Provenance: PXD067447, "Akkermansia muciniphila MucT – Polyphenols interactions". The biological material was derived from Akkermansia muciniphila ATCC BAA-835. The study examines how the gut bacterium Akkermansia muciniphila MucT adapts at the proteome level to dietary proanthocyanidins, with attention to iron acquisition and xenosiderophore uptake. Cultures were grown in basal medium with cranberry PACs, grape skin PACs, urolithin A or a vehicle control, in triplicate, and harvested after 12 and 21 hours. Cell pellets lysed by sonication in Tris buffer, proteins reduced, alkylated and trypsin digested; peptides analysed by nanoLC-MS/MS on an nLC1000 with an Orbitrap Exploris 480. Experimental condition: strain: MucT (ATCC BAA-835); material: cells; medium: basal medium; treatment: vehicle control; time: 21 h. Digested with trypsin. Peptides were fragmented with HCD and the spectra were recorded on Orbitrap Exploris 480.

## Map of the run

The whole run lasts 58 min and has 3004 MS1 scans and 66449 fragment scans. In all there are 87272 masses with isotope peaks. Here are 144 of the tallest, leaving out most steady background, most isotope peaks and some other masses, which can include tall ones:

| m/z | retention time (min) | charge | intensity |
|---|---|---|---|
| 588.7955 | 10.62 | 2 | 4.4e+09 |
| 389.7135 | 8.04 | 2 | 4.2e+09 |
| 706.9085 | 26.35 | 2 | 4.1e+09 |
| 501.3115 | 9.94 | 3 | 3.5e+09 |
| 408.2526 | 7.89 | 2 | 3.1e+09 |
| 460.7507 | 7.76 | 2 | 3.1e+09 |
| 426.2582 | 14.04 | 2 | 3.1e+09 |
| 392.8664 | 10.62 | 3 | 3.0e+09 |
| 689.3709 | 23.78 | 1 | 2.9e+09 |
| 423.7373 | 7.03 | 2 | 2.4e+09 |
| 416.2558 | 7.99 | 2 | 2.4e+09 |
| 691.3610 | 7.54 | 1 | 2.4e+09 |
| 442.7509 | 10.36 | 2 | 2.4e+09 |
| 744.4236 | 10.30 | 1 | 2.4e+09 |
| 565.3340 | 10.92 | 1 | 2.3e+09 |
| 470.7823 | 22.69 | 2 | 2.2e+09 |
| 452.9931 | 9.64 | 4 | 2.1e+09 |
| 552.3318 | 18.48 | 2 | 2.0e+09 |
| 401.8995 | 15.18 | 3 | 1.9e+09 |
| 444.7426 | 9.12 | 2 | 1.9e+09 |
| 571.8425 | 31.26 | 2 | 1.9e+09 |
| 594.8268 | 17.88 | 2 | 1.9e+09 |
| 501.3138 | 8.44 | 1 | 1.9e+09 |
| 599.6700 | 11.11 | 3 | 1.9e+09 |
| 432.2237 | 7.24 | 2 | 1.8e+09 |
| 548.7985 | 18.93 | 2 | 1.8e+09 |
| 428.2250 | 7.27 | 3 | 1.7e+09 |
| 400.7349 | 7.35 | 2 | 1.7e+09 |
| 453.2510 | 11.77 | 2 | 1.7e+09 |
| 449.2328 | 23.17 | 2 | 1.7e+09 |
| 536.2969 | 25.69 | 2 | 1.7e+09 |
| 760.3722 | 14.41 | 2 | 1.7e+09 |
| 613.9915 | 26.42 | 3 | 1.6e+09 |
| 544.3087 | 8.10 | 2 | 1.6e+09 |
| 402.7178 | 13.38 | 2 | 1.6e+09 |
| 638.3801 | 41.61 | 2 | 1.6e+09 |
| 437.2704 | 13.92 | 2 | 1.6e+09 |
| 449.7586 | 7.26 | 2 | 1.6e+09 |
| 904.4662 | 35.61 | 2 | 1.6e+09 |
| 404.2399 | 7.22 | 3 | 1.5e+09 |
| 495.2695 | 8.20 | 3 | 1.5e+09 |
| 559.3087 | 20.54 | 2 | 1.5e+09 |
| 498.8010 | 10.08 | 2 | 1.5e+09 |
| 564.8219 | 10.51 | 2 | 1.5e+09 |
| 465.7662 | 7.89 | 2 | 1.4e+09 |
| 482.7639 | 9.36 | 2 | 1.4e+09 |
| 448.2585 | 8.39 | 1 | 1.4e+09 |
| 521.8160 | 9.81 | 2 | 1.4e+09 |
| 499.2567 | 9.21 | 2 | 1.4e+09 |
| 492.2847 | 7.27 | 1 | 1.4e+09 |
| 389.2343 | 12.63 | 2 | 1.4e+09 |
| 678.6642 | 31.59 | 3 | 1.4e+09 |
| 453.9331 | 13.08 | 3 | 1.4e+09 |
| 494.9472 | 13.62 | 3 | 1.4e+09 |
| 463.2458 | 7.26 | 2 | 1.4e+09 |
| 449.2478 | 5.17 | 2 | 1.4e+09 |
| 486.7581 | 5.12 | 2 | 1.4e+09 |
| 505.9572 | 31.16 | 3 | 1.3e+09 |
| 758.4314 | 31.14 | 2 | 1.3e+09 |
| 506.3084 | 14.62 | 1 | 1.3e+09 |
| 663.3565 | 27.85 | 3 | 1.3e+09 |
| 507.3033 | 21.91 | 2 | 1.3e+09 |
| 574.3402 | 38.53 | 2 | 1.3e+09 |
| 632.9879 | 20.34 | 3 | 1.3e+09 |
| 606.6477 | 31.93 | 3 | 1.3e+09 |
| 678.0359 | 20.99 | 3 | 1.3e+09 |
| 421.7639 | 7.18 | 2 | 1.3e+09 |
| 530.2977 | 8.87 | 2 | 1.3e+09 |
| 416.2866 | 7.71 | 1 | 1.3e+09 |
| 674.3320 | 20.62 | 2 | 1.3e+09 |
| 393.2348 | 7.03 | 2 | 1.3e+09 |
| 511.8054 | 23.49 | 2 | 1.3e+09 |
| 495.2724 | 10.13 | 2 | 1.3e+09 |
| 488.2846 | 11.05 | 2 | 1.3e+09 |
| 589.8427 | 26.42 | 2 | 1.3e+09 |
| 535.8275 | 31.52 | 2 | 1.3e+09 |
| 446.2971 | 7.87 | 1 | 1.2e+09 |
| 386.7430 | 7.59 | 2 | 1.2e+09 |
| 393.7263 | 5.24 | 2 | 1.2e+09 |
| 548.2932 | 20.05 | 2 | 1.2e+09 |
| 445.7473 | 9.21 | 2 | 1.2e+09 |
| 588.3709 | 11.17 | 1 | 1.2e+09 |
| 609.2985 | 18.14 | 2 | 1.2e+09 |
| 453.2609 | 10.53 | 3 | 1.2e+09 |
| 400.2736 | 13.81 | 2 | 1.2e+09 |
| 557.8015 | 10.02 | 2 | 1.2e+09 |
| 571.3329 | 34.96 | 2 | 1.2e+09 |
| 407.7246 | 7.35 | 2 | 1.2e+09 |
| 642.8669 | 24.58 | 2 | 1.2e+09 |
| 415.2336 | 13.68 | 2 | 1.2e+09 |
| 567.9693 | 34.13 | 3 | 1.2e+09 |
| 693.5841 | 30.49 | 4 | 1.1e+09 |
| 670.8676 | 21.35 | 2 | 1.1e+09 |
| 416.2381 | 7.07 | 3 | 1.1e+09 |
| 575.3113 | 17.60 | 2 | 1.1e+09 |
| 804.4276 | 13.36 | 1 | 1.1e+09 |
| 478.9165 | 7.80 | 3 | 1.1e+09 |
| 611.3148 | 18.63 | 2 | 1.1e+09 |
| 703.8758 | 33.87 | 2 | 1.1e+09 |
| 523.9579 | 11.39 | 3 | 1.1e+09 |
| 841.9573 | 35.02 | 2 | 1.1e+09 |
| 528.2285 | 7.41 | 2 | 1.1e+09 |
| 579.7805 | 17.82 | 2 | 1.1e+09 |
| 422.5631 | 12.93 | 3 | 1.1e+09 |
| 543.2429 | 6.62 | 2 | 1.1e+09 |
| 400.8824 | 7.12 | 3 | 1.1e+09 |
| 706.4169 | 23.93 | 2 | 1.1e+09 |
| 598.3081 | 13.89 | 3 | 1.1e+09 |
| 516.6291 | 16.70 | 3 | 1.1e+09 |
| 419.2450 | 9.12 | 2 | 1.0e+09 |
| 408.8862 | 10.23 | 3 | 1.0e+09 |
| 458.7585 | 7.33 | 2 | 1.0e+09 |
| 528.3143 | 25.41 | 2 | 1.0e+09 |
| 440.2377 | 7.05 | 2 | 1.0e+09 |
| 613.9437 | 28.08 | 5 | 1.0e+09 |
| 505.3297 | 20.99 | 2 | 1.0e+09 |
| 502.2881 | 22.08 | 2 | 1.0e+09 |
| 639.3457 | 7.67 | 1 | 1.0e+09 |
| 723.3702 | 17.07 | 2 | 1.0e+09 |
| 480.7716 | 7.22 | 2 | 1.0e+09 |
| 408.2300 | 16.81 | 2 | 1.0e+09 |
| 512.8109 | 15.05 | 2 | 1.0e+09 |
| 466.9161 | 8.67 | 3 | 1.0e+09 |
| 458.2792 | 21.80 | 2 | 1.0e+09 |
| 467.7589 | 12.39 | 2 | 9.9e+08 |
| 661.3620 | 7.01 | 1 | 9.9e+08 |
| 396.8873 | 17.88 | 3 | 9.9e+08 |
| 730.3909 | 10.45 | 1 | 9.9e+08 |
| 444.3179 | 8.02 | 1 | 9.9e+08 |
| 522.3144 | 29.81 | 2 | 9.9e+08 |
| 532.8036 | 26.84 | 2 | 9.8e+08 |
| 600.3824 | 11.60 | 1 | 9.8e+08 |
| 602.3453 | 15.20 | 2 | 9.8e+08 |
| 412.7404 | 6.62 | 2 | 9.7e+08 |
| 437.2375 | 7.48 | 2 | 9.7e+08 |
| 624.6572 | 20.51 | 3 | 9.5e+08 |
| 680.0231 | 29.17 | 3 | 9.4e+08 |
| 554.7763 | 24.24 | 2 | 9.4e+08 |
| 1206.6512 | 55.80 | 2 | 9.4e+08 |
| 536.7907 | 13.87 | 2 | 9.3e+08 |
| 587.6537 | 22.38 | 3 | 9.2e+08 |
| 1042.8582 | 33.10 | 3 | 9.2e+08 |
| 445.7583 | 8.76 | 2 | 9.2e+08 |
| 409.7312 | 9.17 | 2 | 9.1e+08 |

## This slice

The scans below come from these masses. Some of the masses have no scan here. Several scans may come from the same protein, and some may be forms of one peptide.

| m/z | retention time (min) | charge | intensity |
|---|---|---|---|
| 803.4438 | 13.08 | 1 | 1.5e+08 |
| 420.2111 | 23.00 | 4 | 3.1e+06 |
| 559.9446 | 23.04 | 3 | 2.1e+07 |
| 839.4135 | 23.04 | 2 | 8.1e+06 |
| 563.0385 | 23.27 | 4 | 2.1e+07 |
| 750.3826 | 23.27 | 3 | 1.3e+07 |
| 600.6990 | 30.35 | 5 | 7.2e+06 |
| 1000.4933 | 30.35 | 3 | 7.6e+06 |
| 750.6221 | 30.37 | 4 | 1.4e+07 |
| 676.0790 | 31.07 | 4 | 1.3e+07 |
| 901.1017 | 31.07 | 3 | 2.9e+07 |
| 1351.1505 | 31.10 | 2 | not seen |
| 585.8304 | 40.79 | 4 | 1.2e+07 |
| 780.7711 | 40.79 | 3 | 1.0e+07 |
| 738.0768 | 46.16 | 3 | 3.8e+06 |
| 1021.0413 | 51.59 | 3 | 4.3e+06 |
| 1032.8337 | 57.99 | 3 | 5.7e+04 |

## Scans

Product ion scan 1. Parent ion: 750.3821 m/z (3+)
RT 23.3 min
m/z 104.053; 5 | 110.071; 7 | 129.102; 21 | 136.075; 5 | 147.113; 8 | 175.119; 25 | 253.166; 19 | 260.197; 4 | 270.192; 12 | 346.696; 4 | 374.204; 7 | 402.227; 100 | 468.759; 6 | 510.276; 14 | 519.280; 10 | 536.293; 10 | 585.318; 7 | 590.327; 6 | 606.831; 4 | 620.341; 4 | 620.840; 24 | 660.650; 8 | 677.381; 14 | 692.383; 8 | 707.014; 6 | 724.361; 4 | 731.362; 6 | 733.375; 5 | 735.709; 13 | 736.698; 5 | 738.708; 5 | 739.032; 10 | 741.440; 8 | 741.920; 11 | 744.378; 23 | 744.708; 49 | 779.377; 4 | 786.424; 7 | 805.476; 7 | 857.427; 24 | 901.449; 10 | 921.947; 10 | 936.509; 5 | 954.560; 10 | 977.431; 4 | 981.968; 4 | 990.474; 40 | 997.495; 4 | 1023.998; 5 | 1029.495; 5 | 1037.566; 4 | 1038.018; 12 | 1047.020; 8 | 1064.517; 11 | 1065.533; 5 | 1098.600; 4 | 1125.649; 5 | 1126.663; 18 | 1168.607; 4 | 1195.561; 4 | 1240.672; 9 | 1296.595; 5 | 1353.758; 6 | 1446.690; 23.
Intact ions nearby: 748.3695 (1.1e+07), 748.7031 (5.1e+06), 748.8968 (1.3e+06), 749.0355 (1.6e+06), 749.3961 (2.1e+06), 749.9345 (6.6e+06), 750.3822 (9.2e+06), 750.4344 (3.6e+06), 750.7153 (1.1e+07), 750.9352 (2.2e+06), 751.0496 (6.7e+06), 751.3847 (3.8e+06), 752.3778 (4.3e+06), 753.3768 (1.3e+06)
Labelled peaks: {"y1 +R": 175.119, "y5": 590.327, "y7++ +GR": 402.227, "y13++": 779.377, "y15++ +GV": 857.427, "y16++ +E": 921.947, "y17++ +H": 990.474, "y17+++": 660.650, "b2 +IR": 270.192, "b4 +HE": 536.293, "b6 +GV": 692.383, "b6++": 346.696, "b7 +L": 805.476, "b8 +M": 936.509, "b8++": 468.759, "b9 +T": 1037.566, "b9++": 519.280, "b10 +M": 1168.607, "b12 +YD": 1446.690, "b18++": 1038.018, "y7-NH3": 786.424, "y8-NH3": 901.449, "y9-NH3": 1064.517, "y10-NH3": 1195.561, "y11-NH3": 1296.595, "y17-NH3++": 981.968, "b2-NH3": 253.166, "b9-H2O++": 510.276, "b18-NH3++": 1029.495, "prec-H2O+++": 744.378, "prec-NH3+++": 744.708, "immonium M": 104.053, "immonium H": 110.071, "immonium Y": 136.075}
Match: IRHEGVLMTMYDGRTNLSR
Estimated confidence: 0.99
Source protein: Cobyrinic acid ac-diamide synthase (Amuc_0079, B2ULD5)

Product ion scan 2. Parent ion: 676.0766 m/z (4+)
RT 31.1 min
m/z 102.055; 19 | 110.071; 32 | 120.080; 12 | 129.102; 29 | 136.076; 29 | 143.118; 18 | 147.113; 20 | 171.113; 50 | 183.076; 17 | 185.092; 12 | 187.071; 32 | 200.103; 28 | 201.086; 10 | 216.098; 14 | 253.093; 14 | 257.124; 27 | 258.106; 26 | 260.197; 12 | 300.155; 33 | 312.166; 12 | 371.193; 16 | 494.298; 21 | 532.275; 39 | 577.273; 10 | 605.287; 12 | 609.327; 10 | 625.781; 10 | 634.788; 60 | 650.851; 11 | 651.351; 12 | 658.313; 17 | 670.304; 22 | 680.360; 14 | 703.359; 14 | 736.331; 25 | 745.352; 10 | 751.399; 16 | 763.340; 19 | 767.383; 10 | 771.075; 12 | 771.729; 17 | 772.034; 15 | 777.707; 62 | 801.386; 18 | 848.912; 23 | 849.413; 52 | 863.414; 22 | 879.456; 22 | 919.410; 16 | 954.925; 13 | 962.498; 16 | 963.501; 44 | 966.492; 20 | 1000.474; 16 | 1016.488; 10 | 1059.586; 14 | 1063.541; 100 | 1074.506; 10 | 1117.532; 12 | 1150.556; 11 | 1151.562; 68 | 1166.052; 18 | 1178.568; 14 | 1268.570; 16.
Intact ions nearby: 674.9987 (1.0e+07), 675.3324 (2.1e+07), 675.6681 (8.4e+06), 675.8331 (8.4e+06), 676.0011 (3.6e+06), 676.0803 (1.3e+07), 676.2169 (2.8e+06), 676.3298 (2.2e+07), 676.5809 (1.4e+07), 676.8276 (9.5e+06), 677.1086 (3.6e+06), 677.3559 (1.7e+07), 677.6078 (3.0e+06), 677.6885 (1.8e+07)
Labelled peaks: {"y1 +K": 147.113, "y2 +L": 260.197, "y4 +AY": 494.298, "y5 +D": 609.327, "y6 +A": 680.360, "y7 +A": 751.399, "y9 +GA": 879.456, "y10 +S": 966.492, "y11 +P": 1063.541, "y11++": 532.275, "y12 +D": 1178.568, "y13++ +H": 658.313, "y19++": 1000.474, "y21++ +SF": 1117.532, "y21+++": 745.352, "y22++ +P": 1166.052, "y22+++": 777.707, "y23+++ +A": 801.386, "y25+++ +GE": 863.414, "b2 +LG": 171.113, "b3 +E": 300.155, "b4 +A": 371.193, "y1-H2O": 129.102, "a2": 143.118, "internal EA-H2O": 183.076, "internal PS": 185.092, "internal GE": 187.071, "internal GAA": 200.103, "internal EA": 201.086, "internal SGA": 216.098, "internal HD": 253.093, "internal GEA": 258.106, "immonium E": 102.055, "immonium H": 110.071, "immonium F": 120.080, "immonium Y": 136.076}
Match: LGEAPSFGHTIFEHDPSGAAADAYLK
Estimated confidence: 0.99
Source protein: Cobyrinic acid ac-diamide synthase (Amuc_0079, B2ULD5)

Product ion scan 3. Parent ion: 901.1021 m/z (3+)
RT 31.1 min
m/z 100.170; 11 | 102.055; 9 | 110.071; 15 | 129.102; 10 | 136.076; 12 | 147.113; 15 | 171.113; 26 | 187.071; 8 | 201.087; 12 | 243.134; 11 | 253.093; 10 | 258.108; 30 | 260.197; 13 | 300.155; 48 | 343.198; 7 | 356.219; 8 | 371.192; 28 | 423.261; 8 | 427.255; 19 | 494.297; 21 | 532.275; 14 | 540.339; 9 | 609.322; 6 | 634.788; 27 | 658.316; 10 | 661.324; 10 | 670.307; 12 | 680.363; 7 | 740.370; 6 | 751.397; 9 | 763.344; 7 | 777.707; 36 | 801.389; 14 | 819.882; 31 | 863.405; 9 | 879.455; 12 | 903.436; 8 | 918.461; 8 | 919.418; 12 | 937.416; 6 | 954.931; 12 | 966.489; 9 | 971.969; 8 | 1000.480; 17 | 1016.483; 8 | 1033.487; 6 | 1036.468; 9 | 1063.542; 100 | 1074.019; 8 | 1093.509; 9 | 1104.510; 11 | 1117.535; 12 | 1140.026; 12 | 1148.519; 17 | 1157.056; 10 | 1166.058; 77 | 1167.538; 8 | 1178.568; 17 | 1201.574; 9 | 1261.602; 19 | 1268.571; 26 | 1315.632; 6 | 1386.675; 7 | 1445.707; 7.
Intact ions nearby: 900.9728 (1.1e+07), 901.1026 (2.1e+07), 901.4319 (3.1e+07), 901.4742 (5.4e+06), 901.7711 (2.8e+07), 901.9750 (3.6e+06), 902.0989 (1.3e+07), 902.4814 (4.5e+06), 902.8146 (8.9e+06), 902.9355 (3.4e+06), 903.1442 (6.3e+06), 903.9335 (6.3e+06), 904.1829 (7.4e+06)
Same neutral mass as scan 2, at another charge and at about the same time. The peaks in common include that scan's y11++, y12, y13++, y19++, y21++, y22++, y23+++ and y25+++.
Labelled peaks: {"y1 +K": 147.113, "y2 +L": 260.197, "y3 +Y": 423.261, "y4 +A": 494.297, "y5 +D": 609.322, "y6 +A": 680.363, "y7 +A": 751.397, "y9 +GA": 879.455, "y10 +S": 966.489, "y11 +P": 1063.542, "y11++": 532.275, "y12 +D": 1178.568, "y13 +H": 1315.632, "y13++": 658.316, "y17++": 903.436, "y18++ +H": 971.969, "y19++ +G": 1000.480, "y20++ +F": 1074.019, "y21++ +S": 1117.535, "y22++ +P": 1166.058, "y23++ +A": 1201.574, "y23+++": 801.389, "y25+++ +GE": 863.405, "b2 +LG": 171.113, "b3 +E": 300.155, "b4 +A": 371.192, "b13": 1386.675, "b15++ +HD": 819.882, "b22++": 1104.510, "b23++ +A": 1140.026, "y1-H2O": 129.102, "y22-H2O++": 1157.056, "a4": 343.198, "internal GE": 187.071, "internal EA": 201.087, "internal HD": 253.093, "internal GEA": 258.108, "immonium E": 102.055, "immonium H": 110.071, "immonium Y": 136.076}
Match: LGEAPSFGHTIFEHDPSGAAADAYLK
Estimated confidence: 0.99
Source protein: Cobyrinic acid ac-diamide synthase (Amuc_0079, B2ULD5)
Probably mixed in: ELIAIIDDGTVSNNQAK, 2+, precursor 900.97. Ions: b2 243.134, b3 356.219, b4 427.255, b5 540.339, y6 661.324, y9 918.461, y10 1033.487, y11 1148.519, y12 1261.602

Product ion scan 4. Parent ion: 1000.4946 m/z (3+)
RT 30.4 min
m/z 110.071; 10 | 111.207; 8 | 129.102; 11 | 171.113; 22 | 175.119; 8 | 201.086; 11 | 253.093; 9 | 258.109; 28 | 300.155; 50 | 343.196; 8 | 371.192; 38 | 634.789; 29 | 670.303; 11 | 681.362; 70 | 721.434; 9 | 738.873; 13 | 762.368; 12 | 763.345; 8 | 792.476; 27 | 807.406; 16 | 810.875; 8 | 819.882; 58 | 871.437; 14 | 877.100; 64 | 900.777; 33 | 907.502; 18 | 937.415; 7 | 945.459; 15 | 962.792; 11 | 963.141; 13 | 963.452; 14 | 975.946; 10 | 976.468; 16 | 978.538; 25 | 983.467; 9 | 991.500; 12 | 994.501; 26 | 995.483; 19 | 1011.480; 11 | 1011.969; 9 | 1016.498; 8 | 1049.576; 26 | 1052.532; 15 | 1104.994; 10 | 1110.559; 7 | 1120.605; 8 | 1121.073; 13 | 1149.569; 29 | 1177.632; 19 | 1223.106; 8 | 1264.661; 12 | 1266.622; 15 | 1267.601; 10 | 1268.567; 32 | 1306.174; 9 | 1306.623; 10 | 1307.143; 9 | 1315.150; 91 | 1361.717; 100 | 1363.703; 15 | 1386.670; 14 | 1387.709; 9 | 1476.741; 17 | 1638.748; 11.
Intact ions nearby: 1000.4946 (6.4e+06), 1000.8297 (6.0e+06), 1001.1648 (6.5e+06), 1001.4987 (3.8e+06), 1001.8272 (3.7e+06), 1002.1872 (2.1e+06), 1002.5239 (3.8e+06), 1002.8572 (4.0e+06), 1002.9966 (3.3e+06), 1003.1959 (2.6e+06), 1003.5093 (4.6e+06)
Compared with scan 3, this peptide measures about 298.18 Da heavier. Recurring here: that scan's b2, b3, b4, b13 and b15++. Moved by the same mass: scan 3's y3 to 721.434 (y6 here), y4 to 792.476 (y7 here), y5 to 907.502 (y8 here), y6 to 978.538 (y9 here), y7 to 1049.576 (y10 here).
Labelled peaks: {"y1 +R": 175.119, "y6": 721.434, "y7 +A": 792.476, "y8 +D": 907.502, "y9 +A": 978.538, "y10 +A": 1049.576, "y11 +A": 1120.605, "y12 +G": 1177.632, "y13 +S": 1264.661, "y14 +P": 1361.717, "y14++": 681.362, "y15 +D": 1476.741, "y15++": 738.873, "y16++ +H": 807.406, "y18++ +FE": 945.459, "y20++ +TI": 1052.532, "y21++ +H": 1121.073, "y22++ +G": 1149.569, "y23++ +F": 1223.106, "y24++ +S": 1266.622, "y25++ +P": 1315.150, "y26+++ +A": 900.777, "b2 +LG": 171.113, "b3 +E": 300.155, "b4 +A": 371.192, "b11": 1110.559, "b13 +FE": 1386.670, "b14++ +H": 762.368, "b15 +D": 1638.748, "b15++": 819.882, "b19++": 975.946, "b20++ +A": 1011.480, "y25-NH3++": 1306.623, "b15-H2O++": 810.875, "a4": 343.196, "prec-H2O+++": 994.501, "internal EA": 201.086, "internal HD": 253.093, "internal GEA": 258.109, "immonium H": 110.071}
Match: LGEAPSFGHTIFEHDPSGAAADAYLKAAR
Estimated confidence: 0.99
Source protein: Cobyrinic acid ac-diamide synthase (Amuc_0079, B2ULD5)

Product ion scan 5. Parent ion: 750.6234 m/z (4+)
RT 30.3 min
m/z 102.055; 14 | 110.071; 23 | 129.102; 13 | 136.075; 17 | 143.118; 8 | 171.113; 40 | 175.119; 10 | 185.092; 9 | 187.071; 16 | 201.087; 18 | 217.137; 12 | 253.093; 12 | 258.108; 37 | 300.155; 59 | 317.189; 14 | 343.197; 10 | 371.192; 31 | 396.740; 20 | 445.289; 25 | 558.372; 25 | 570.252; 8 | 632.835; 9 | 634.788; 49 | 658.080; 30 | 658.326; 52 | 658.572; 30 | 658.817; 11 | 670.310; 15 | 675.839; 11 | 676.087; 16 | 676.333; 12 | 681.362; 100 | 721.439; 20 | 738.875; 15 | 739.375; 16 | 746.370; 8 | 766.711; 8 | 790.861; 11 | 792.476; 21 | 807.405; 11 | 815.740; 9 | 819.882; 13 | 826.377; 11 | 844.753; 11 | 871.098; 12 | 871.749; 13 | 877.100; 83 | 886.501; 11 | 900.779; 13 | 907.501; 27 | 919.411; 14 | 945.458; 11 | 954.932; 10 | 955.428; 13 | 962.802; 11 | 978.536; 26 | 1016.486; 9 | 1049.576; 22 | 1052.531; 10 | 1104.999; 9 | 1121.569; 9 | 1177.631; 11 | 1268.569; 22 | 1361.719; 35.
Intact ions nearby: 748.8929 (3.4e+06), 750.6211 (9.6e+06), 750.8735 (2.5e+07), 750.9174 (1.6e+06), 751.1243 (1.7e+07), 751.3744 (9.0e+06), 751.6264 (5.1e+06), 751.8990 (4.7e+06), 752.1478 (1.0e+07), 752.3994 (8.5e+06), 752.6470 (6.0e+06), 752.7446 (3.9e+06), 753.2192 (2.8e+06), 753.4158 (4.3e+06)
The same neutral mass as scan 4, in a different charge state and at about the same time. Recurring here: scan 4's y12, y14, y14++, y15++, y16++, y18++, y20++ and y26+++.
Labelled peaks: {"y1 +R": 175.119, "y4 +KAA": 445.289, "y5 +L": 558.372, "y6 +Y": 721.439, "y7 +A": 792.476, "y7++": 396.740, "y8 +D": 907.501, "y9 +A": 978.536, "y10 +A": 1049.576, "y12 +GA": 1177.631, "y13++ +S": 632.835, "y14 +P": 1361.719, "y14++": 681.362, "y15++ +D": 738.875, "y16++ +H": 807.405, "y18++ +FE": 945.458, "y20++ +TI": 1052.531, "y22+++ +GH": 766.711, "y23+++ +F": 815.740, "y24+++ +S": 844.753, "y25+++ +P": 877.100, "y26+++ +A": 900.779, "y26++++": 675.839, "y28+++ +GE": 962.802, "b2 +LG": 171.113, "b3 +E": 300.155, "b4 +A": 371.192, "b15++": 819.882, "a2": 143.118, "a4": 343.197, "prec-NH3++++": 746.370, "internal PS": 185.092, "internal GE": 187.071, "internal EA": 201.087, "internal HD": 253.093, "internal GEA": 258.108, "immonium E": 102.055, "immonium H": 110.071, "immonium Y": 136.075, "y26++++ M+1": 676.087, "y26++++ M+2": 676.333, "y15++ M+1": 739.375}
Match: LGEAPSFGHTIFEHDPSGAAADAYLKAAR
Estimated confidence: 0.99
Source protein: Cobyrinic acid ac-diamide synthase (Amuc_0079, B2ULD5)

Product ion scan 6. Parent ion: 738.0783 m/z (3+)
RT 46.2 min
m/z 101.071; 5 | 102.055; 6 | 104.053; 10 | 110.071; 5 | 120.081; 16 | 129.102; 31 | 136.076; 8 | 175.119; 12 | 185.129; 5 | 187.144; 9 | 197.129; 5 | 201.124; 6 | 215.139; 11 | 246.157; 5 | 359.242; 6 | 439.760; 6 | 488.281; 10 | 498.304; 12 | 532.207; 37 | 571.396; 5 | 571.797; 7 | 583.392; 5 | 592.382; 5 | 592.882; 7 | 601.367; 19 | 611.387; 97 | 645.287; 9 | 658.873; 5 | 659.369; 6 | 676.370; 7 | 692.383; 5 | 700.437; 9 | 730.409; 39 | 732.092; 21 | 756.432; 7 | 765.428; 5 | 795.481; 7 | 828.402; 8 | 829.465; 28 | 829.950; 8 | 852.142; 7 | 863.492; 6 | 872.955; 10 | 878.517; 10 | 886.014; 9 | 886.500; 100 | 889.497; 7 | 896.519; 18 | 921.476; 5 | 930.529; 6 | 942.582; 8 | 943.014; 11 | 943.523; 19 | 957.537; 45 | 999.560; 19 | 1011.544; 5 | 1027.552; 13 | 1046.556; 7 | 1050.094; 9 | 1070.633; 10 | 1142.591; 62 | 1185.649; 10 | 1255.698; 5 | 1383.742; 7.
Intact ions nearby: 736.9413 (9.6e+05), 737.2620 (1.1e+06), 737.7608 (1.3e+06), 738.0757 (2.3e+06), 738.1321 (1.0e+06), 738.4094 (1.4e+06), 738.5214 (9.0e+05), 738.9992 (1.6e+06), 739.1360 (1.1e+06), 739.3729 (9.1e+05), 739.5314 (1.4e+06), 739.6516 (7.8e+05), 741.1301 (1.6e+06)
Labelled peaks: {"y1 +R": 175.119, "y2 +A": 246.157, "y3 +L": 359.242, "y4 +E": 488.281, "y5 +I": 601.367, "y6 +E": 730.409, "y8 +GV": 886.500, "y9 +A": 957.537, "y10 +L": 1070.633, "y11 +D": 1185.649, "b4": 498.304, "b5 +I": 611.387, "b7 +PS": 795.481, "b8 +T": 896.519, "b9 +M": 1027.552, "b10 +D": 1142.591, "b10++": 571.797, "b13 +LAG": 1383.742, "b8-H2O": 878.517, "b8-H2O++": 439.760, "a5": 583.392, "a9": 999.560, "internal LA": 185.129, "internal PSTMD": 532.207, "internal PSTMDL": 645.287, "immonium E": 102.055, "immonium M": 104.053}
Match: RLDIIPSTMDLAGVEIELAR
Estimated confidence: 0.90
Source protein: Cobyrinic acid ac-diamide synthase (Amuc_0079, B2ULD5)

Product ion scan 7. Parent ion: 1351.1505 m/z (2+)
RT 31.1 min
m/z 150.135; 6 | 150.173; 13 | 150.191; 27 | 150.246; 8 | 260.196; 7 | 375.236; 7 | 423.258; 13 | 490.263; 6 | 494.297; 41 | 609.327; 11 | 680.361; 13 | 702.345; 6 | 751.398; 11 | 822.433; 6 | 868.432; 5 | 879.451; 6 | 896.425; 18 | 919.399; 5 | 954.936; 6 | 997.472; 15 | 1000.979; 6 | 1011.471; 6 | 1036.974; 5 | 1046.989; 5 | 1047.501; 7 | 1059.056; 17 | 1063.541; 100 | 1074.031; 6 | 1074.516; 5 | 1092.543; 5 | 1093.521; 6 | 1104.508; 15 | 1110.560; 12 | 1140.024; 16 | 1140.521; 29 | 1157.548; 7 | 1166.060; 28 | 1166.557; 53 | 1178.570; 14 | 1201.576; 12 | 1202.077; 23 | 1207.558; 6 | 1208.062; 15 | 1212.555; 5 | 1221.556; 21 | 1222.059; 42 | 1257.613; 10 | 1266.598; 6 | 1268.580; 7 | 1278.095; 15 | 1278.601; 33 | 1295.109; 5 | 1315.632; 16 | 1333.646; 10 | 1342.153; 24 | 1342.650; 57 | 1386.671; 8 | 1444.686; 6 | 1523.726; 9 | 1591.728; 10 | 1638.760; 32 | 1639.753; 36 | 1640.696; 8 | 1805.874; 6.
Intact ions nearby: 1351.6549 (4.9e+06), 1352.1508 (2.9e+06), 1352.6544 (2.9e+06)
Same neutral mass as scan 3, in a different charge state and at about the same time. Recurring here: scan 3's y6, y7, y9, y11, y12, y13, y22++ and y23++.
Labelled peaks: {"y2 +LK": 260.196, "y3 +Y": 423.258, "y4 +A": 494.297, "y5 +D": 609.327, "y6 +A": 680.361, "y7 +A": 751.398, "y8 +A": 822.433, "y9 +G": 879.451, "y11 +PS": 1063.541, "y12 +D": 1178.570, "y13 +H": 1315.632, "y14 +E": 1444.686, "y15 +F": 1591.728, "y17 +TI": 1805.874, "y22++": 1166.060, "y23++ +A": 1201.576, "b7": 702.345, "b9 +GH": 896.425, "b10 +T": 997.472, "b11 +I": 1110.560, "b12 +F": 1257.613, "b13 +E": 1386.671, "b14 +H": 1523.726, "b15 +D": 1638.760, "b20++": 1011.471, "b21++ +A": 1046.989, "b22++ +D": 1104.508, "b23++ +A": 1140.024, "b24++ +Y": 1221.556, "b25++ +L": 1278.095, "y22-NH3++": 1157.548, "b11-H2O": 1092.543, "b24-H2O++": 1212.555, "a9": 868.432, "prec-H2O++": 1342.153, "prec-NH3++": 1342.650, "b23++ M+1": 1140.521, "y22++ M+1": 1166.557, "y23++ M+1": 1202.077, "b24++ M+1": 1222.059, "b25++ M+1": 1278.601, "b15 M+1": 1639.753}
Match: LGEAPSFGHTIFEHDPSGAAADAYLK
Estimated confidence: 0.99
Source protein: Cobyrinic acid ac-diamide synthase (Amuc_0079, B2ULD5)

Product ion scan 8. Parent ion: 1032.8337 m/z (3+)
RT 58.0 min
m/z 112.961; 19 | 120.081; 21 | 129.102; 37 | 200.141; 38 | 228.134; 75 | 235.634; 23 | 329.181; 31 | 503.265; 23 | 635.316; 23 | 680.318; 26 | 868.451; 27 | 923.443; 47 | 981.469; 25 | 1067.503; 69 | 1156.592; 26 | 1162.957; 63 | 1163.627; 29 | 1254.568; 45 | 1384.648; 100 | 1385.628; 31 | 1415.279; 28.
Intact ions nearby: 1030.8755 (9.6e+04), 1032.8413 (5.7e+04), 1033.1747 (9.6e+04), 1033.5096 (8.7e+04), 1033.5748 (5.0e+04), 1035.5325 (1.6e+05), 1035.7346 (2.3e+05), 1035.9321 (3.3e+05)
Labelled peaks: none
Match: not identified

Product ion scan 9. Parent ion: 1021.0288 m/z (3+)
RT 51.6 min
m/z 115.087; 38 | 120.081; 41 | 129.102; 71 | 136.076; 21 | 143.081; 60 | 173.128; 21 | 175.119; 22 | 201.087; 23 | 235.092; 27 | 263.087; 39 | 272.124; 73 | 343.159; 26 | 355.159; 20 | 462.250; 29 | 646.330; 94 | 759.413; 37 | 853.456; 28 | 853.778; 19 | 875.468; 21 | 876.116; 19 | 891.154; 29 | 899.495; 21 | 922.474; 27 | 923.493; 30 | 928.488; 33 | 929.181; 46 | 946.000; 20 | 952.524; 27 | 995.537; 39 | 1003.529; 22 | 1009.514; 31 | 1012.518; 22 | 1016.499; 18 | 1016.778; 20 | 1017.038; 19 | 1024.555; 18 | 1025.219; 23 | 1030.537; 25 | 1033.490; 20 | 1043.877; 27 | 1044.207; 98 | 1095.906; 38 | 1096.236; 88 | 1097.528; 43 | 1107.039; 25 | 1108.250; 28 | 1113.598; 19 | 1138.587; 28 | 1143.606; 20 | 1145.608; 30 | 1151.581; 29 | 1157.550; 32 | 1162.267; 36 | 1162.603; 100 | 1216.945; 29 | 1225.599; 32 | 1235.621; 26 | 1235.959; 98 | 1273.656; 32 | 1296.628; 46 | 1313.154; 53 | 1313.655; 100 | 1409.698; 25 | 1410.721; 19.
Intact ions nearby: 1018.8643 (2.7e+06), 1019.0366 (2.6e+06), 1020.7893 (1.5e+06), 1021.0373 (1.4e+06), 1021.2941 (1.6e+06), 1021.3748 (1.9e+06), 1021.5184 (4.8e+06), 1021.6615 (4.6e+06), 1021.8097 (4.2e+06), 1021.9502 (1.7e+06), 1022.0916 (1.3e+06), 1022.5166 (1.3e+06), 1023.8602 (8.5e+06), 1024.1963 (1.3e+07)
Labelled peaks: none
Match: not identified

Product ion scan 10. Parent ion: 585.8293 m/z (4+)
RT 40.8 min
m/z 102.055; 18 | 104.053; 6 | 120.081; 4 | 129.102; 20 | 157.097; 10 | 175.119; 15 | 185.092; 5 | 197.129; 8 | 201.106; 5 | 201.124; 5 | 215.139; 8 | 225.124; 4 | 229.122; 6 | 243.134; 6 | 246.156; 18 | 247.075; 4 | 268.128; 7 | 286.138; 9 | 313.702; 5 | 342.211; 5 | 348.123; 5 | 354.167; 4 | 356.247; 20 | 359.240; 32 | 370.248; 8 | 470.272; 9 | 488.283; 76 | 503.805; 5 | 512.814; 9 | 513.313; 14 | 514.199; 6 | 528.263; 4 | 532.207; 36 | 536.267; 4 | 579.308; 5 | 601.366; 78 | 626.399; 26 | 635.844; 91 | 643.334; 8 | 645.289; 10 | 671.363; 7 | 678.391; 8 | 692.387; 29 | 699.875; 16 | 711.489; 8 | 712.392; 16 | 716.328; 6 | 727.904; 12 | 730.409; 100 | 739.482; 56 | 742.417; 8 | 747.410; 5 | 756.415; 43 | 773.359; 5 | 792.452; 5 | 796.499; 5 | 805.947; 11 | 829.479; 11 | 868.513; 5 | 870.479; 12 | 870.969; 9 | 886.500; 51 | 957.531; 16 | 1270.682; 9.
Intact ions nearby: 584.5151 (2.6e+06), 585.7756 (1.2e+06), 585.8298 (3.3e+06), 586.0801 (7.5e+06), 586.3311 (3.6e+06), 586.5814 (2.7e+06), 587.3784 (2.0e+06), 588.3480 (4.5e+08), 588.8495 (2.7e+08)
Relative to scan 6, the neutral mass is about 128.08 Da heavier. Shared peaks include scan 6's y1, y2, y3, y4, y5, y6, y8 and y9. Shifted by that mass, divided by the ion's charge: that scan's b10 to 1270.682 (b11 here), b10++ to 635.844 (b11++ here).
Labelled peaks: {"y1 +R": 175.119, "y2 +A": 246.156, "y3 +L": 359.240, "y4 +E": 488.283, "y5 +I": 601.366, "y6 +E": 730.409, "y7 +V": 829.479, "y8 +G": 886.500, "y9 +A": 957.531, "b4": 513.313, "b5 +I": 626.399, "b5++": 313.702, "b6 +I": 739.482, "b6++": 370.248, "b9++ +PST": 512.814, "b9+++": 342.211, "b11 +MD": 1270.682, "b11++": 635.844, "b12++ +L": 692.387, "b13++ +A": 727.904, "b14++ +G": 756.415, "b15++ +V": 805.947, "b16++ +E": 870.479, "y4-H2O": 470.272, "y6-H2O": 712.392, "b9-H2O++": 503.805, "b14-H2O++": 747.410, "a6": 711.489, "internal GV-CO": 129.102, "internal GV": 157.097, "internal PS": 185.092, "internal EI-CO": 215.139, "internal EI-H2O": 225.124, "internal EI": 243.134, "internal MD": 247.075, "internal PST-H2O": 268.128, "internal PST": 286.138, "internal TMD": 348.123, "internal PSTMD": 532.207, "internal PSTMDL": 645.289, "immonium E": 102.055, "immonium M": 104.053}
Match: KRLDIIPSTMDLAGVEIELAR
Estimated confidence: 0.99
Source protein: Cobyrinic acid ac-diamide synthase (Amuc_0079, B2ULD5)

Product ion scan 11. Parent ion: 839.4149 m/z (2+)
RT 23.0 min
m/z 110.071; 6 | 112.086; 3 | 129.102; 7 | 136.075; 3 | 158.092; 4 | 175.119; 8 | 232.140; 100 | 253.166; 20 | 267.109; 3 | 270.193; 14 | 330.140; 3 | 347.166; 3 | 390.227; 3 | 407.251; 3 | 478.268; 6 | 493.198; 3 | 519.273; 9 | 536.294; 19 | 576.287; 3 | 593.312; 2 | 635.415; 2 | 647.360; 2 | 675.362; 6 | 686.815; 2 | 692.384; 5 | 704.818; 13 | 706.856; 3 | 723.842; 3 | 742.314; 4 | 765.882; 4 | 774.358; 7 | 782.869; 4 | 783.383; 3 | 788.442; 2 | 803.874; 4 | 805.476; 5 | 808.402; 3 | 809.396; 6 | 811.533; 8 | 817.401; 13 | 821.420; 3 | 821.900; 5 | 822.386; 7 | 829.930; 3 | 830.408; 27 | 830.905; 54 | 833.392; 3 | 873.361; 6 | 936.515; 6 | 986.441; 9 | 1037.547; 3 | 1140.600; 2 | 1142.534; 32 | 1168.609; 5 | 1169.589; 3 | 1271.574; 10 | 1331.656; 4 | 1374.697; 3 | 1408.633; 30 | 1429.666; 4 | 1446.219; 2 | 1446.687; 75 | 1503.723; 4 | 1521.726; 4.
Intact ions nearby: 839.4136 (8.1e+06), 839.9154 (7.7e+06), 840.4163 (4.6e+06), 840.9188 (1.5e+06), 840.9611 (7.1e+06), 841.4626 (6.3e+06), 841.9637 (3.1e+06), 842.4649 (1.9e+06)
Compared with scan 1, the neutral mass is about 571.31 Da lighter. Shared peaks include scan 1's b6, b7, b8, b9, b9++, b10, b12 and y1. Moved by the same mass, divided by the ion's charge: that scan's y17++ to 704.818 (y12++ here).
Labelled peaks: {"y1 +R": 175.119, "y2 +G": 232.140, "y3 +D": 347.166, "y6 +TMY": 742.314, "y7 +M": 873.361, "y8 +L": 986.441, "y10 +GV": 1142.534, "y11 +E": 1271.574, "y12 +H": 1408.633, "y12++": 704.818, "y13++ +R": 782.869, "b2 +IR": 270.193, "b3 +H": 407.251, "b4 +E": 536.294, "b5 +G": 593.312, "b6 +V": 692.384, "b7 +L": 805.476, "b8 +M": 936.515, "b9 +T": 1037.547, "b9++": 519.273, "b10 +M": 1168.609, "b11 +Y": 1331.656, "b12 +D": 1446.687, "b12++": 723.842, "b13 +G": 1503.723, "y1-NH3": 158.092, "y3-NH3": 330.140, "y4-NH3": 493.198, "y13-NH3++": 774.358, "b2-NH3": 253.166, "b3-NH3": 390.227, "b5-NH3": 576.287, "b6-NH3": 675.362, "b7-NH3": 788.442, "b12-NH3": 1429.666, "a10": 1140.600, "prec-H2O++": 830.408, "prec-NH3++": 830.905, "internal HE": 267.109, "immonium H": 110.071, "immonium R-NH3": 112.086, "immonium Y": 136.075}
Match: IRHEGVLMTMYDGR
Estimated confidence: 0.99
Source protein: Cobyrinic acid ac-diamide synthase (Amuc_0079, B2ULD5)

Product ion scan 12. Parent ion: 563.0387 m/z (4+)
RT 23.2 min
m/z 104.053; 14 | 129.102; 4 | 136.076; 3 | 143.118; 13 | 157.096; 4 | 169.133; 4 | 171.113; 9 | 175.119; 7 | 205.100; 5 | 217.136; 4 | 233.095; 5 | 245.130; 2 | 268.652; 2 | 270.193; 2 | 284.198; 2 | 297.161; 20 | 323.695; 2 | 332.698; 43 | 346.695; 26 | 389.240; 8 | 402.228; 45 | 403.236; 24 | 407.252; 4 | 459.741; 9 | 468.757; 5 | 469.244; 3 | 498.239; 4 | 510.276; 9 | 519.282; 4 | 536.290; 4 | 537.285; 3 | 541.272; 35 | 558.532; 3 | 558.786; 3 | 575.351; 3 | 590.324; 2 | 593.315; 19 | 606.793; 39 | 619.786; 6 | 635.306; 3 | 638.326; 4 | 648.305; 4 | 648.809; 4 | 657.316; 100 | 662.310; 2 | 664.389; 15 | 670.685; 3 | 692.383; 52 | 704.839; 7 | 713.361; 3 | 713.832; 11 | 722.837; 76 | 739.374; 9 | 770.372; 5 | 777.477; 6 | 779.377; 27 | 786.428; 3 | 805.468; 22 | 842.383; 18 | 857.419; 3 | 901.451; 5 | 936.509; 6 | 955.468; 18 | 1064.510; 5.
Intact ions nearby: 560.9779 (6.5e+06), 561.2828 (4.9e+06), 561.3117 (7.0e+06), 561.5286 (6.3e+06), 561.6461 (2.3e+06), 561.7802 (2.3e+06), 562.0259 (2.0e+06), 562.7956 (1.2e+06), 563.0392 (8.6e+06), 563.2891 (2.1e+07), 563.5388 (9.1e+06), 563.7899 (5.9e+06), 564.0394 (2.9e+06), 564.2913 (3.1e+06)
The same neutral mass as scan 1, at another charge and at about the same time. The peaks in common include scan 1's b8, b8++, b9++, y1, y5, y7++, y13++ and y15++.
Labelled peaks: {"y1 +R": 175.119, "y5": 590.324, "y7++ +GR": 402.228, "y8++ +D": 459.741, "y9++ +Y": 541.272, "y10++ +M": 606.793, "y11++ +T": 657.316, "y12++ +M": 722.837, "y13++ +L": 779.377, "y15++ +GV": 857.419, "b2 +IR": 270.193, "b3 +H": 407.252, "b4 +E": 536.290, "b4++": 268.652, "b5 +G": 593.315, "b5++": 297.161, "b6 +V": 692.383, "b6++": 346.695, "b7 +L": 805.468, "b7++": 403.236, "b8 +M": 936.509, "b8++": 468.757, "b9++ +T": 519.282, "y7-NH3": 786.428, "y8-NH3": 901.451, "y9-NH3": 1064.510, "y11-H2O++": 648.305, "y11-NH3++": 648.809, "y12-H2O++": 713.832, "y13-H2O++": 770.372, "b3-H2O": 389.240, "b9-H2O++": 510.276, "a6": 664.389, "a7": 777.477, "prec-H2O++++": 558.532, "prec-NH3++++": 558.786, "internal GV-CO": 129.102, "internal GV": 157.096, "internal MT-CO": 205.100, "internal LM-CO": 217.136, "internal MT": 233.095, "internal LM": 245.130, "immonium M": 104.053, "immonium Y": 136.076}
Match: IRHEGVLMTMYDGRTNLSR
Estimated confidence: 0.99
Source protein: Cobyrinic acid ac-diamide synthase (Amuc_0079, B2ULD5)

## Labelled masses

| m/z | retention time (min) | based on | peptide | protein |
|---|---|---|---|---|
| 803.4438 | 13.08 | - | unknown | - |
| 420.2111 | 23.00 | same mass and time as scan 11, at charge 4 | IRHEGVLMTMYDGR | Cobyrinic acid ac-diamide synthase (B2ULD5) |
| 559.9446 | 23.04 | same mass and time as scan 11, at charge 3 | IRHEGVLMTMYDGR | Cobyrinic acid ac-diamide synthase (B2ULD5) |
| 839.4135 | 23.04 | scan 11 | IRHEGVLMTMYDGR | Cobyrinic acid ac-diamide synthase (B2ULD5) |
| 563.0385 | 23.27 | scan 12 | IRHEGVLMTMYDGRTNLSR | Cobyrinic acid ac-diamide synthase (B2ULD5) |
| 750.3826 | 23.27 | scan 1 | IRHEGVLMTMYDGRTNLSR | Cobyrinic acid ac-diamide synthase (B2ULD5) |
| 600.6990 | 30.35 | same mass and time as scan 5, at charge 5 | LGEAPSFGHTIFEHDPSGAAADAYLKAAR | Cobyrinic acid ac-diamide synthase (B2ULD5) |
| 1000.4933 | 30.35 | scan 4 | LGEAPSFGHTIFEHDPSGAAADAYLKAAR | Cobyrinic acid ac-diamide synthase (B2ULD5) |
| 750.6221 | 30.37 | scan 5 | LGEAPSFGHTIFEHDPSGAAADAYLKAAR | Cobyrinic acid ac-diamide synthase (B2ULD5) |
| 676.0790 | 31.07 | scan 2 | LGEAPSFGHTIFEHDPSGAAADAYLK | Cobyrinic acid ac-diamide synthase (B2ULD5) |
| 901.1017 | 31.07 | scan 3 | LGEAPSFGHTIFEHDPSGAAADAYLK | Cobyrinic acid ac-diamide synthase (B2ULD5) |
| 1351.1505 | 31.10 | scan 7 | LGEAPSFGHTIFEHDPSGAAADAYLK | Cobyrinic acid ac-diamide synthase (B2ULD5) |
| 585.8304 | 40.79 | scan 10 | KRLDIIPSTMDLAGVEIELAR | Cobyrinic acid ac-diamide synthase (B2ULD5) |
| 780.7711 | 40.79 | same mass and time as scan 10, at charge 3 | KRLDIIPSTMDLAGVEIELAR | Cobyrinic acid ac-diamide synthase (B2ULD5) |
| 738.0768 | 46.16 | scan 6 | RLDIIPSTMDLAGVEIELAR | Cobyrinic acid ac-diamide synthase (B2ULD5) |
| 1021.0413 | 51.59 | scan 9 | unknown | - |
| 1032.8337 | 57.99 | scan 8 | unknown | - |

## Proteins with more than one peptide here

- Scans 1, 2, 3, 4, 5, 6, 7, 10, 11 and 12: 6 peptides of Cobyrinic acid ac-diamide synthase (Amuc_0079, B2ULD5). These scans cover residues 78-98, 177-195 and 220-248 of its 256 residues.